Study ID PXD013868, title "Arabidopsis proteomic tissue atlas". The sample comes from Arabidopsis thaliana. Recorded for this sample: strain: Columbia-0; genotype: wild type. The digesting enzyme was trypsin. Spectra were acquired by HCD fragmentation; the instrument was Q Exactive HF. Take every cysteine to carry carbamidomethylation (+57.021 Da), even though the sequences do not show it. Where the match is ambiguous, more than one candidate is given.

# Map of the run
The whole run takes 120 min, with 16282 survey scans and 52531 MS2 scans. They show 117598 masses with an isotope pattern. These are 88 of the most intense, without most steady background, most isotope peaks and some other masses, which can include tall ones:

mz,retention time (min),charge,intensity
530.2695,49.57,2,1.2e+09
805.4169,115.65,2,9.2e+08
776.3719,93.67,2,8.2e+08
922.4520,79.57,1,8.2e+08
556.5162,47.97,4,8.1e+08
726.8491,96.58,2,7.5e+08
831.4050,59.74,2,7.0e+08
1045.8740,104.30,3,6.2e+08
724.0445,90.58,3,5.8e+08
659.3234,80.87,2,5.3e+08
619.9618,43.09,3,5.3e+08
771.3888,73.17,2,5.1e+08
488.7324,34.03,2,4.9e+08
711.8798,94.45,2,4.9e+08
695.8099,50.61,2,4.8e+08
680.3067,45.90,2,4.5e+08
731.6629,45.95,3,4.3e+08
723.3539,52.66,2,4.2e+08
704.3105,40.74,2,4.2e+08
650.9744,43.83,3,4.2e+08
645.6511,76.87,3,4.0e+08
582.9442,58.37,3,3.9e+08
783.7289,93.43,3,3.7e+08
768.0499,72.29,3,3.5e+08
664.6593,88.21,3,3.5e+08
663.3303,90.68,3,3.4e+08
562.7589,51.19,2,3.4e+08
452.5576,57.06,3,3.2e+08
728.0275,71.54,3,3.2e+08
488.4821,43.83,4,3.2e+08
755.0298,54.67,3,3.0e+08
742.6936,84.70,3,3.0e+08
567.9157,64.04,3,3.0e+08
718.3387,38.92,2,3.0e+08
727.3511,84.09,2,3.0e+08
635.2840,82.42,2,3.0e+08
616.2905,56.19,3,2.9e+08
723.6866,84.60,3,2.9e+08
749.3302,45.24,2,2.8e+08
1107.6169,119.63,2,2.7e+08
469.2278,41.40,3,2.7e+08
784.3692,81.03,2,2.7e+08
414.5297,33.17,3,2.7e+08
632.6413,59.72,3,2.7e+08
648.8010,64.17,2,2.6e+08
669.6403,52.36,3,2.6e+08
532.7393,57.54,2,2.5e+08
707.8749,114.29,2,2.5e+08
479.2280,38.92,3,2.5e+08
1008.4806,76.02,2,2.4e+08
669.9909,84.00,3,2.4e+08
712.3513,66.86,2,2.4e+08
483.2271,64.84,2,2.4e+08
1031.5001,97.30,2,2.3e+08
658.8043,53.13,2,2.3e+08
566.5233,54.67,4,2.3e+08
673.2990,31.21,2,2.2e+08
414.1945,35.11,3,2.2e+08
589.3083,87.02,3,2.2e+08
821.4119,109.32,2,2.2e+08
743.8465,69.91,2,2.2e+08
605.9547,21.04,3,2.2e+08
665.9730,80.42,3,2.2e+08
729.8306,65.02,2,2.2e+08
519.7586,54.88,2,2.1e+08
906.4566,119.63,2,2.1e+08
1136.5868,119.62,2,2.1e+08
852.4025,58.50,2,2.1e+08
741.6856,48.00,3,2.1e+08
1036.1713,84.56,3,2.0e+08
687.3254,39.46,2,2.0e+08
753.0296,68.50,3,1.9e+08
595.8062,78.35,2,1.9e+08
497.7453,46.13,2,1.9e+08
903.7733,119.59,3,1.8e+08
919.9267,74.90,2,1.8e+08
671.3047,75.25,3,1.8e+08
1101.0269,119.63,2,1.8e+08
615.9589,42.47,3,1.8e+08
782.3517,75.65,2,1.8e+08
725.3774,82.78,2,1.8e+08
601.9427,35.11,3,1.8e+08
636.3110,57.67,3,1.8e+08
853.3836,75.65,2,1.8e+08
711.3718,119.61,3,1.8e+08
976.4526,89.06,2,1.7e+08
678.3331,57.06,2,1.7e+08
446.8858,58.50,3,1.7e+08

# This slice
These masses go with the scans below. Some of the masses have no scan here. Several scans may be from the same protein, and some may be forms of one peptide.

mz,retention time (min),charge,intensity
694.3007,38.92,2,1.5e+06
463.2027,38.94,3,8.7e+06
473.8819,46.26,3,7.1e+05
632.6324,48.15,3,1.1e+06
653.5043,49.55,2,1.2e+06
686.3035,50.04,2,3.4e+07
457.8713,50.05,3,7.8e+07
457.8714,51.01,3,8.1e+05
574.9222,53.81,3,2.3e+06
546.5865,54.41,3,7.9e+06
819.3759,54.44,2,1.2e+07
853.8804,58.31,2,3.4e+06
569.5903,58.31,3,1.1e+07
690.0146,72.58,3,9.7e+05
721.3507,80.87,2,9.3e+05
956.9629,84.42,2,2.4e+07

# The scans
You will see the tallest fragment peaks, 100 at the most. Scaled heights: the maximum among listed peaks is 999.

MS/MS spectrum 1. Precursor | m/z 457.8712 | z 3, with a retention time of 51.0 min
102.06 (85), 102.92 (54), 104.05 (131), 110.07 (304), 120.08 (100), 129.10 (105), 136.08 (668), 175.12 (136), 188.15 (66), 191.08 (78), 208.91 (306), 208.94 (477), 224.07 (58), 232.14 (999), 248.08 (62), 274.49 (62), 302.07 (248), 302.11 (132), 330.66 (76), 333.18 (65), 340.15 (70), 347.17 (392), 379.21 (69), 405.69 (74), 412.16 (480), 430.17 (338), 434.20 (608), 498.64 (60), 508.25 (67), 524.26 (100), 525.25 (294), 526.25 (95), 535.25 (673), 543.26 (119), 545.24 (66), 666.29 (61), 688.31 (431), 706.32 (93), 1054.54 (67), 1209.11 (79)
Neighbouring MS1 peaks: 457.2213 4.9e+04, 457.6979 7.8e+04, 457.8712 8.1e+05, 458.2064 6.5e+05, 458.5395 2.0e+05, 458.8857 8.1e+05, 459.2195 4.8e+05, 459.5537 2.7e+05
Peak identities:
ion	m/z
y1	175.12
y2	232.14
y3	347.17
y4	434.20
y5	535.25
y6	666.29
b3	430.17
b4	543.26
b5	706.32
b3-H2O	412.16
b4-H2O	525.25
b5-H2O	688.31
a1	102.06
imm(M)	104.05
imm(H)	110.07
imm(Y)	136.08
Proposed peptide: EYHIYMTSDGR (99%)
Source protein: Aspartate aminotransferase 3, chloroplastic (ASP3, P46644)

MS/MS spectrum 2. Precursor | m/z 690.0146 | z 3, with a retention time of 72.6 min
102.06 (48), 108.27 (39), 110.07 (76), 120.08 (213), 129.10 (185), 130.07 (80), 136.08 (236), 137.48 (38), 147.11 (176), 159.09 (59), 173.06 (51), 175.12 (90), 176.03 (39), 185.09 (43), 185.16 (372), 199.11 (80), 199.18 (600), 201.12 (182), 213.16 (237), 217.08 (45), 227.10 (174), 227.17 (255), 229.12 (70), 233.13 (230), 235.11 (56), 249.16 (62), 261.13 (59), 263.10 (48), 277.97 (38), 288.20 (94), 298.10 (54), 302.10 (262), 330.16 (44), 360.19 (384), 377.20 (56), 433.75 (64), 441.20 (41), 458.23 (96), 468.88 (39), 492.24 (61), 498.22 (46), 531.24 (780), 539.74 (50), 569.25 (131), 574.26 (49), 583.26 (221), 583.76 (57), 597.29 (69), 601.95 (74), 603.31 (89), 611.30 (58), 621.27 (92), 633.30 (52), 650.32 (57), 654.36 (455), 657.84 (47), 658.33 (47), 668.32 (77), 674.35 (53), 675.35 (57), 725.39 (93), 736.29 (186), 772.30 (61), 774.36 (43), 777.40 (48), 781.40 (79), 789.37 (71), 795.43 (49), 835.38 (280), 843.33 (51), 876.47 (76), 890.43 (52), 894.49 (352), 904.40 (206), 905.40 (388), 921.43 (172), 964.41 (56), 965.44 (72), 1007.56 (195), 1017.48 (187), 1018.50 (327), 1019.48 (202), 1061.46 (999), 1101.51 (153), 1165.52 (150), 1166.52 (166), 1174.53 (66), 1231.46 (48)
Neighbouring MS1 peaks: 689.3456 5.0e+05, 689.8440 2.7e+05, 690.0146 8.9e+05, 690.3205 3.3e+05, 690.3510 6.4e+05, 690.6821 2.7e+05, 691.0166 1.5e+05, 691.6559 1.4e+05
Peak identities:
ion	m/z
y1	147.11
y3	377.20
y4	492.24
y5	621.27
y6	736.29
y7	835.38
y8	964.41
y9	1061.46
y9++	531.24
y10	1174.53
y16++	921.43
b2	227.17
b7	795.43
b8	894.49
b9	1007.56
y1-H2O	129.10
y2-NH3++	130.07
b7-H2O	777.40
b8-H2O	876.47
a2	199.18
internal-PEVD	441.20
imm(E)	102.06
imm(H)	110.07
Proposed peptide: LLAVCHTVIPEVDEDTEK (99%)
Source protein: Putative phospholipid-transporting ATPase 9 (ALA9, Q9SX33)
Likely interfering peptide: LVM(ox)IDDAGEEIR [z=2] - y1 175.12, b2 213.16, y2 288.20, b3 360.19, y5 603.31, y6 674.35, y7 789.37, y8 904.40, y9 1017.48

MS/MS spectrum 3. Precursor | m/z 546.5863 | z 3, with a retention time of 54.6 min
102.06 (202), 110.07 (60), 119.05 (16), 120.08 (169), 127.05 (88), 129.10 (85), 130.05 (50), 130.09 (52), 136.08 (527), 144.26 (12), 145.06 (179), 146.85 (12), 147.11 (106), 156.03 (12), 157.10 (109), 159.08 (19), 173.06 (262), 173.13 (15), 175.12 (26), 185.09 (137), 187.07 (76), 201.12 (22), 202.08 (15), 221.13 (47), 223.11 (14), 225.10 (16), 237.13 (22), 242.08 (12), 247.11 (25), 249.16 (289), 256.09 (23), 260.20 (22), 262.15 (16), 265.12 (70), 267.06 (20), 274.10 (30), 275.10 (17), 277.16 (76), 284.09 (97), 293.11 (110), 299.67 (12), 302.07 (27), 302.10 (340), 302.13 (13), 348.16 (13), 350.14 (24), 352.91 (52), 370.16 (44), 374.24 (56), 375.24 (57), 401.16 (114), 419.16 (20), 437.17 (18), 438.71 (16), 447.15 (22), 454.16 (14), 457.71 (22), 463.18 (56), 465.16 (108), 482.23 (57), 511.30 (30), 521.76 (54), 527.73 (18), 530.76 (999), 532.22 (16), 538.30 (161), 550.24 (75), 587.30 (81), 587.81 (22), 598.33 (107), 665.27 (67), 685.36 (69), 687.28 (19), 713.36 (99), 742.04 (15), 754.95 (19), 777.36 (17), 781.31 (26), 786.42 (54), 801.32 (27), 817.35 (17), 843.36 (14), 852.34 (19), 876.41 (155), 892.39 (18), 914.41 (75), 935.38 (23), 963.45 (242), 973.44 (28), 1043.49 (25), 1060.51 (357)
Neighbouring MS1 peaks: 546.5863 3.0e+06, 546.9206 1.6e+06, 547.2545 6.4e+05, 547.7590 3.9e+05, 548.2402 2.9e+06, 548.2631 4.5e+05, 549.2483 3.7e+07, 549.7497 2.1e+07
Peak identities:
ion	m/z
y1	147.11
y2	260.20
y3	374.24
y4	511.30
y5	598.33
y5++	299.67
y6	713.36
y7	876.41
y7++	438.71
y8	963.45
y8++	482.23
y9	1060.51
y9++	530.76
y10++	587.30
b2	173.06
b3	302.10
b4	465.16
y1-H2O	129.10
y1-NH3	130.09
y9-NH3	1043.49
y9-H2O++	521.76
b3-H2O	284.09
b4-H2O	447.15
a2	145.06
a3	274.10
a4	437.17
internal-PS-CO	157.10
internal-GE-CO	159.08
internal-PS	185.09
internal-GE	187.07
internal-SH	225.10
internal-YI-CO	249.16
internal-EY-CO	265.12
internal-YI	277.16
internal-EY	293.11
internal-GEY	350.14
internal-PSYD	463.18
internal-PSYDSH	687.28
imm(E)	102.06
imm(H)	110.07
imm(Y)	136.08
Proposed peptide: DGEYIPSYDSHNIK (99%)
Source protein: Uncharacterized protein (AXX17_At5g05610, A0A178UFW7)

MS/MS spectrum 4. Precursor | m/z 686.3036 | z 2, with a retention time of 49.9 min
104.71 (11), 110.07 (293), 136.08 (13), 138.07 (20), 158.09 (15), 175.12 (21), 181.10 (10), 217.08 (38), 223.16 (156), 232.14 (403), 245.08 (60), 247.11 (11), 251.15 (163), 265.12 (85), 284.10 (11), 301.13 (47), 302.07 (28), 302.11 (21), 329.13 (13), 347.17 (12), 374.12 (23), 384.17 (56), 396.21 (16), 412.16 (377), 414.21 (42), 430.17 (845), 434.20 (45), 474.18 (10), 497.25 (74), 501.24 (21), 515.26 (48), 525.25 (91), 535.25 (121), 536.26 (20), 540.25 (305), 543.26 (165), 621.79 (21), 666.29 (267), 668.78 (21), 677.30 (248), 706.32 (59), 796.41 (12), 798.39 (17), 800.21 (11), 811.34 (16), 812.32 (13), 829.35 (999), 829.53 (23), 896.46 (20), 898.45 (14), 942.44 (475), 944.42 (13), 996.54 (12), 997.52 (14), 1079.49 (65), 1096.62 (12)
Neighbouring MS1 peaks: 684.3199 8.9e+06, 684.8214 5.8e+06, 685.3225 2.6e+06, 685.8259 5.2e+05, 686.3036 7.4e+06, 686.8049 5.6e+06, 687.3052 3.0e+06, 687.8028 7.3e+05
Same neutral mass as scan 1, at another charge. Recurring here: that scan's b4, b5, y1, y2, y3, y4, y5 and y6.
Peak identities:
ion	m/z
y1	175.12
y2	232.14
y3	347.17
y4	434.20
y5	535.25
y6	666.29
y7	829.35
y8	942.44
y9	1079.49
y9++	540.25
y10++	621.79
b3	430.17
b4	543.26
b5	706.32
y1-NH3	158.09
y7-H2O	811.34
y7-NH3	812.32
b3-H2O	412.16
b4-H2O	525.25
a2	265.12
a4	515.26
precursor-H2O++	677.30
internal-HI-CO	223.16
internal-HI	251.15
internal-YH	301.13
internal-YHI	414.21
imm(H)	110.07
imm(Y)	136.08
Proposed peptide: EYHIYMTSDGR (99%)
Source protein: Aspartate aminotransferase 3, chloroplastic (ASP3, P46644)

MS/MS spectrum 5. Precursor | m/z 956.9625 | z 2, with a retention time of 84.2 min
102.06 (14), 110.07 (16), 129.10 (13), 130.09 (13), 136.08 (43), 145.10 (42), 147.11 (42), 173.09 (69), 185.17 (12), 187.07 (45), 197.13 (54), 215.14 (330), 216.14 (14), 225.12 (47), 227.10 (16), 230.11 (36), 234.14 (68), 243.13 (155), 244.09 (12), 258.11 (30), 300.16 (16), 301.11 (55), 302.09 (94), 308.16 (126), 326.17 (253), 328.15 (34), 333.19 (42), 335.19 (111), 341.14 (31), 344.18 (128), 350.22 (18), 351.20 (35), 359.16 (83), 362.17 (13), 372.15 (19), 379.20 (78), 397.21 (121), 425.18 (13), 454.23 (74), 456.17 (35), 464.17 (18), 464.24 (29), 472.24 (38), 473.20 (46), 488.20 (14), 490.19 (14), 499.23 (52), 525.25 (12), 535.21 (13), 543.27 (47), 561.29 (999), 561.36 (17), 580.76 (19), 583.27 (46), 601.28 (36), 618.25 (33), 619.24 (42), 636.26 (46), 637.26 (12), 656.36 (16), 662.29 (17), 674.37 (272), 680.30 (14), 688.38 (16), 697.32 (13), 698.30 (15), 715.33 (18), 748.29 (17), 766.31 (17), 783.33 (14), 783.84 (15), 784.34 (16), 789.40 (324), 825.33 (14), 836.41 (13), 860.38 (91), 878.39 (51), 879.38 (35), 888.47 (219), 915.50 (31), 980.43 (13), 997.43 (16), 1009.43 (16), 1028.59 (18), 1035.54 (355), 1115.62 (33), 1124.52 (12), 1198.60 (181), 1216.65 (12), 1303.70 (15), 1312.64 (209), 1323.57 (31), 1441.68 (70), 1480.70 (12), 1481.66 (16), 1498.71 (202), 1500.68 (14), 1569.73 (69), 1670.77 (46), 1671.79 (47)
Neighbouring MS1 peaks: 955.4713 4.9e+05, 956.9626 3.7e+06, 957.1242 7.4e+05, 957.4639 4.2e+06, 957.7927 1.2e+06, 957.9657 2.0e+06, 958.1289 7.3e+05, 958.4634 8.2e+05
Peak identities:
ion	m/z
y1	147.11
y2	234.14
y3	335.19
y4	464.24
y5	561.29
y6	674.37
y7	789.40
y8	888.47
y9	1035.54
y10	1198.60
y11	1312.64
y12	1441.68
y13	1498.71
y14	1569.73
b2	243.13
b3	344.18
b5	472.24
b6	601.28
b7	715.33
b8	878.39
b10	1124.52
y1-H2O	129.10
y1-NH3	130.09
y2-H2O	216.14
y5-H2O	543.27
y6-H2O	656.36
y13-H2O	1480.70
y13-NH3	1481.66
b2-H2O	225.12
b3-H2O	326.17
b4-H2O	397.21
b5-H2O	454.23
b6-H2O	583.27
b7-H2O	697.32
b7-NH3	698.30
b8-H2O	860.38
a1	102.06
a2	215.14
internal-TA-CO	145.10
internal-TA	173.09
internal-GE	187.07
internal-PE	227.10
internal-TAG	230.11
internal-EN	244.09
internal-AGE	258.11
internal-GEN	301.11
internal-PET	328.15
internal-TAGE	359.16
internal-FVD	362.17
internal-AGEN	372.15
internal-NYF	425.18
imm(Y)	136.08
Proposed peptide: EITAGENYFVDLPETSK (99%)
Source protein: Large ribosomal subunit protein mL101 (rPPR4) (At1g60770, O22714)

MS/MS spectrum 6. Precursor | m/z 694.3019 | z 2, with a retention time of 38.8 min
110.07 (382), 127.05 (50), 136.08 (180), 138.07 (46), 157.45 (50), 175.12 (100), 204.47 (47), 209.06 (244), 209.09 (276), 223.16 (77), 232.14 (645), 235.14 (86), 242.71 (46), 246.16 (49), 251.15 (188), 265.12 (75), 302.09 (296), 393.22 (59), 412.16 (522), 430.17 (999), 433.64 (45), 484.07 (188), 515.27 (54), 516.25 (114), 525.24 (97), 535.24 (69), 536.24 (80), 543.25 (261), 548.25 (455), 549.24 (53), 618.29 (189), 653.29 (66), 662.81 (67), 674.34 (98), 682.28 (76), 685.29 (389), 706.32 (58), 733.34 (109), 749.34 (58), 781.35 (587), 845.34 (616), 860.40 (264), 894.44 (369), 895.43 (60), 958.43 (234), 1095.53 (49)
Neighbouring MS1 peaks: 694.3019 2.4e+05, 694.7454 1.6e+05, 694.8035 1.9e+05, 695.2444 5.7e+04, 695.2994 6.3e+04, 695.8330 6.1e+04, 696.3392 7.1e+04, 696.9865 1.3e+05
Compared with scan 4, this peptide measures about 16.00 Da heavier. Shared peaks include scan 4's b3, b4, b5, y1, y2 and y5. Moved by the same mass, divided by the ion's charge: scan 4's y6 to 682.28, y7 to 845.34, y8 to 958.43, y9++ to 548.25.
Peak identities:
ion	m/z
y1	175.12
y2	232.14
y5	535.24
y6	682.28
y7	845.34
y8	958.43
y9++	548.25
b3	430.17
b4	543.25
b5	706.32
y7-CH4SO	781.35
y9-CH4SO++	516.25
b3-H2O	412.16
b4-H2O	525.24
a2	265.12
precursor-H2O++	685.29
internal-HI-CO	223.16
internal-HI	251.15
imm(H)	110.07
imm(Y)	136.08
Proposed peptide: EYHIYM(ox)TSDGR (99%)
Source protein: Aspartate aminotransferase 3, chloroplastic (ASP3, P46644)

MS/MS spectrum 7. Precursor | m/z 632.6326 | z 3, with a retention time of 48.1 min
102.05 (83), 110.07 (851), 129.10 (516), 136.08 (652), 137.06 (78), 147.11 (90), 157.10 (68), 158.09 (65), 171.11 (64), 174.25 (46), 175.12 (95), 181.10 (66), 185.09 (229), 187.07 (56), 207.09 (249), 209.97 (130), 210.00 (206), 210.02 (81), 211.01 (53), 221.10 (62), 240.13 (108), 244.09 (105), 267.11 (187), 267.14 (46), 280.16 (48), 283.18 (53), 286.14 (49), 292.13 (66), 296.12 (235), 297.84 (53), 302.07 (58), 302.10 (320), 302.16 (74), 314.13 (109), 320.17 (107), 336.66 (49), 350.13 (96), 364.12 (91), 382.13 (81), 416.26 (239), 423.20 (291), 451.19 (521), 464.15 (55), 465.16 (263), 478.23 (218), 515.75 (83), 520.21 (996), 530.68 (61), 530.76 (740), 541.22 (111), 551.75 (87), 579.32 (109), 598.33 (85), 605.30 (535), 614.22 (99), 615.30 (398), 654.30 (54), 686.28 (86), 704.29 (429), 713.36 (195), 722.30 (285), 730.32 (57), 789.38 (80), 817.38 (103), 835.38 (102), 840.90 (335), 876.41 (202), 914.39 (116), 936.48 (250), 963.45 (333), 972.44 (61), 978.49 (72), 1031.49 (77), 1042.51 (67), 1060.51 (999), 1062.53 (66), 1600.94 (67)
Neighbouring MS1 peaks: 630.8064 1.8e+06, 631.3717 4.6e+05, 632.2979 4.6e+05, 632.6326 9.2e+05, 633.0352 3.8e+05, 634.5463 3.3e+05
Peak identities:
ion	m/z
y1	147.11
y5	598.33
y6	713.36
y7	876.41
y8	963.45
y9	1060.51
y9++	530.76
b6	722.30
b7	835.38
y1-H2O	129.10
y9-H2O	1042.51
b2-H2O	240.13
b4-NH3++	207.09
b5-H2O	541.22
b6-H2O	704.29
b7-H2O	817.38
a1	102.05
internal-GEY	350.13
internal-DGEY	465.16
imm(H)	110.07
imm(Y)	136.08
Proposed peptide: EKDGEYIPSYDSHNIK via the M+1 peak (90%)
Source protein: Uncharacterized protein (AXX17_At5g05610, A0A178UFW7)

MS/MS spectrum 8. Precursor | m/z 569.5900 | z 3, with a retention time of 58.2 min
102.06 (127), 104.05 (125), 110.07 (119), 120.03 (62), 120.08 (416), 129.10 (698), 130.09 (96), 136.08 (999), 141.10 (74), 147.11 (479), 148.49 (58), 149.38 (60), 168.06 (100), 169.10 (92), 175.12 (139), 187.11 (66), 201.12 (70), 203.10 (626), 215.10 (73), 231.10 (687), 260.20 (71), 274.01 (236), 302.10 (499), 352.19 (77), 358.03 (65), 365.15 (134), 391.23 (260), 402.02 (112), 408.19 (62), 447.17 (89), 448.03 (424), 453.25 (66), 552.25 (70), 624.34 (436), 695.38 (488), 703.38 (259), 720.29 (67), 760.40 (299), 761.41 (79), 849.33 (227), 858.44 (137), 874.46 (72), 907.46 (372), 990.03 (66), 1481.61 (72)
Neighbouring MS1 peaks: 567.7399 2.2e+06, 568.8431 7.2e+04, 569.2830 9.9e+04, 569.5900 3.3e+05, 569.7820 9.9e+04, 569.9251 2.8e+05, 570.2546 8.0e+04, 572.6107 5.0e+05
Peak identities:
ion	m/z
y1	147.11
y2	260.20
y5	624.34
y6	695.38
y7	858.44
b6	720.29
b7	849.33
y1-H2O	129.10
y1-NH3	130.09
internal-SNY	365.15
imm(E)	102.06
imm(M)	104.05
imm(Y)	136.08
Proposed peptide: MDKSEEEYASNYLK (90%)
Source protein: Protein OBERON 2 (OBE2, Q9LUB7)
Likely interfering peptide: TEFGPSQPFK [z=2] - b2 231.10, y3 391.23, y6 703.38, y7 760.40, y8 907.46

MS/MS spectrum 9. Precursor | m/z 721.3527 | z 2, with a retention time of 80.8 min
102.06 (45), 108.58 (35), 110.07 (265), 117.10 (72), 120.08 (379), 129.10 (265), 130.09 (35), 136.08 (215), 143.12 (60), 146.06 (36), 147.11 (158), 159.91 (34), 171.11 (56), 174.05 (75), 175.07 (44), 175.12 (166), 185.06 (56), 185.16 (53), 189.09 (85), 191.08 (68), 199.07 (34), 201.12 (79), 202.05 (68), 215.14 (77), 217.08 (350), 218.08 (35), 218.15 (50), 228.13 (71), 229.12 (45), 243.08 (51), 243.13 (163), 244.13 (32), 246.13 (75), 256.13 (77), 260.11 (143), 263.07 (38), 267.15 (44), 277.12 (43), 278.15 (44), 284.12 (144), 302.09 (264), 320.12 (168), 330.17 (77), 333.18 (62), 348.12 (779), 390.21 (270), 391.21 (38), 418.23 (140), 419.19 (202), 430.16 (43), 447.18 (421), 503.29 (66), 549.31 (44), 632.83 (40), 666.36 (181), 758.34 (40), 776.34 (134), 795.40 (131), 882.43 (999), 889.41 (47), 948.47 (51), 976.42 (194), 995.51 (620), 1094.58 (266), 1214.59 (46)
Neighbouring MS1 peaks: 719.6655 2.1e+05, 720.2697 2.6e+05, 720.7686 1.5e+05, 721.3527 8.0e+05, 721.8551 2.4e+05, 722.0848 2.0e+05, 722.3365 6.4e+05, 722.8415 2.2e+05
Peak identities:
ion	m/z
y1	175.12
y3	333.18
y4	390.21
y5	503.29
y6	666.36
y7	795.40
y8	882.43
y9	995.51
y10	1094.58
b2	348.12
b3	447.18
b6	776.34
b6-H2O	758.34
a1	191.08
a2	320.12
a3	419.19
internal-IG-CO	143.12
internal-IG	171.11
internal-SE-CO	189.09
internal-SE-H2O	199.07
internal-IS	201.12
internal-SE	217.08
internal-EV	229.12
internal-ISE	330.17
imm(E)	102.06
imm(Y)	136.08
Proposed peptide: W(diox)EVISEYIGTGR (90%)
Source protein: Uncharacterized protein (AXX17_At5g05610, A0A178UFW7)

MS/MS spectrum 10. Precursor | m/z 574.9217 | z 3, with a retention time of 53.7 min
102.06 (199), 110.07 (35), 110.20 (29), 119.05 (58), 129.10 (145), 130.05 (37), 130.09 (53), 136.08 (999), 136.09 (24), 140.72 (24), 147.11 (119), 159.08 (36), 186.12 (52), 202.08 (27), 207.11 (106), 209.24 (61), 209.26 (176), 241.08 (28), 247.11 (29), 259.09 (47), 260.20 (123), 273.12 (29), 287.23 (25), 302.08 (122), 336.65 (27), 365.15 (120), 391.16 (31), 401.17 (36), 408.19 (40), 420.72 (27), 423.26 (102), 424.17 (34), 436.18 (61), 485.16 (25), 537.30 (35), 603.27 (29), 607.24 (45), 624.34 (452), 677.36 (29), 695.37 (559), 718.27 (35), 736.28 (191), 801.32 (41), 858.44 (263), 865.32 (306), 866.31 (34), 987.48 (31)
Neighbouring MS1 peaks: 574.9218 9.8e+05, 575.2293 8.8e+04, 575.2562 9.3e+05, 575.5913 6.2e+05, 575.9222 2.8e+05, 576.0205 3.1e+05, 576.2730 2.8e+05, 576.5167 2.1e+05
Compared with scan 8, this peptide measures about 16.00 Da heavier. Shared peaks include scan 8's y1, y2, y5, y6 and y7. Moved by the same mass: scan 8's b6 to 736.28, b7 to 865.32.
Peak identities:
ion	m/z
y1	147.11
y2	260.20
y3	423.26
y4	537.30
y5	624.34
y6	695.37
y7	858.44
y8	987.48
b3	391.16
b5	607.24
b6	736.28
b7	865.32
y1-H2O	129.10
y1-NH3	130.09
y6-H2O	677.36
y7-H2O++	420.72
b6-H2O	718.27
b7-CH4SO	801.32
internal-AS	159.08
internal-SN	202.08
internal-EE-H2O	241.08
internal-EE	259.09
internal-ASN	273.12
internal-SNY	365.15
internal-YASN	436.18
imm(E)	102.06
imm(Y)	136.08
Proposed peptide: M(ox)DKSEEEYASNYLK (99%)
Source protein: Protein OBERON 2 (OBE2, Q9LUB7)

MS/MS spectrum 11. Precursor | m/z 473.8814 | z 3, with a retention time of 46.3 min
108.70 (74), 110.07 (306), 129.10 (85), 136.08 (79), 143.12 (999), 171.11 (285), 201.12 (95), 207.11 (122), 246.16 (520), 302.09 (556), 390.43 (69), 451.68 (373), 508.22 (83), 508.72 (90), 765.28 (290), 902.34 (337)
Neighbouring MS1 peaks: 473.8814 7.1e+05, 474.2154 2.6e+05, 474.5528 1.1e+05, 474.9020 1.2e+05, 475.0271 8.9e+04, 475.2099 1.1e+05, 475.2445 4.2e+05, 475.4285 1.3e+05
Peak identities:
ion	m/z
y2	246.16
y6	765.28
y7	902.34
y7++	451.68
y8++	508.22
b2	171.11
a2	143.12
imm(H)	110.07
imm(Y)	136.08
y8++ isotope	508.72
Proposed peptide: GLAYLHEDCDAR (90%)
Source protein: G-type lectin S-receptor-like serine/threonine-protein kinase SD2-5 (SD25, Q8RWZ5)

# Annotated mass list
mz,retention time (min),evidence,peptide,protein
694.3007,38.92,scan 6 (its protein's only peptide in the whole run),EYHIYM(ox)TSDGR,ASP3 (rests on one peptide)
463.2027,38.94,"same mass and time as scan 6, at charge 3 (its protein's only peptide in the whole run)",EYHIYM(ox)TSDGR,ASP3 (rests on one peptide)
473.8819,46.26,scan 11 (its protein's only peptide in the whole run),GLAYLHEDCDAR,SD25 (rests on one peptide)
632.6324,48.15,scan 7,EKDGEYIPSYDSHNIK via the M+1 peak,Uncharacterized protein (A0A178UFW7)
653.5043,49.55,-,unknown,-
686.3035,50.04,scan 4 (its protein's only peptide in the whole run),EYHIYMTSDGR,ASP3 (rests on one peptide)
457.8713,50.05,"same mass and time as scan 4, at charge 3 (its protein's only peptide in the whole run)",EYHIYMTSDGR,ASP3 (rests on one peptide)
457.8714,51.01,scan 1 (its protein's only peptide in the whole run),EYHIYMTSDGR,ASP3 (rests on one peptide)
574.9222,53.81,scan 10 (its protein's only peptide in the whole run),M(ox)DKSEEEYASNYLK,OBE2 (rests on one peptide)
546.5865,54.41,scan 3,DGEYIPSYDSHNIK,Uncharacterized protein (A0A178UFW7)
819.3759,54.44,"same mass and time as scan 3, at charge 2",DGEYIPSYDSHNIK,Uncharacterized protein (A0A178UFW7)
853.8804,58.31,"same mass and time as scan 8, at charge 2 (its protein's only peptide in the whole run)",MDKSEEEYASNYLK,OBE2 (rests on one peptide)
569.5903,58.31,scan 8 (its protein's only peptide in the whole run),MDKSEEEYASNYLK,OBE2 (rests on one peptide)
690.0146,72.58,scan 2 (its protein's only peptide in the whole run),LLAVCHTVIPEVDEDTEK,ALA9 (rests on one peptide)
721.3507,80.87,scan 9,W(diox)EVISEYIGTGR,Uncharacterized protein (A0A178UFW7)
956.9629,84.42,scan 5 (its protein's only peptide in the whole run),EITAGENYFVDLPETSK,At1g60770 (rests on one peptide)

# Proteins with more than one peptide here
- Scans 3, 7 and 9: 3 peptides of Uncharacterized protein (AXX17_At5g05610, A0A178UFW7). These scans cover residues 74-89 and 500-511 of its 663 residues.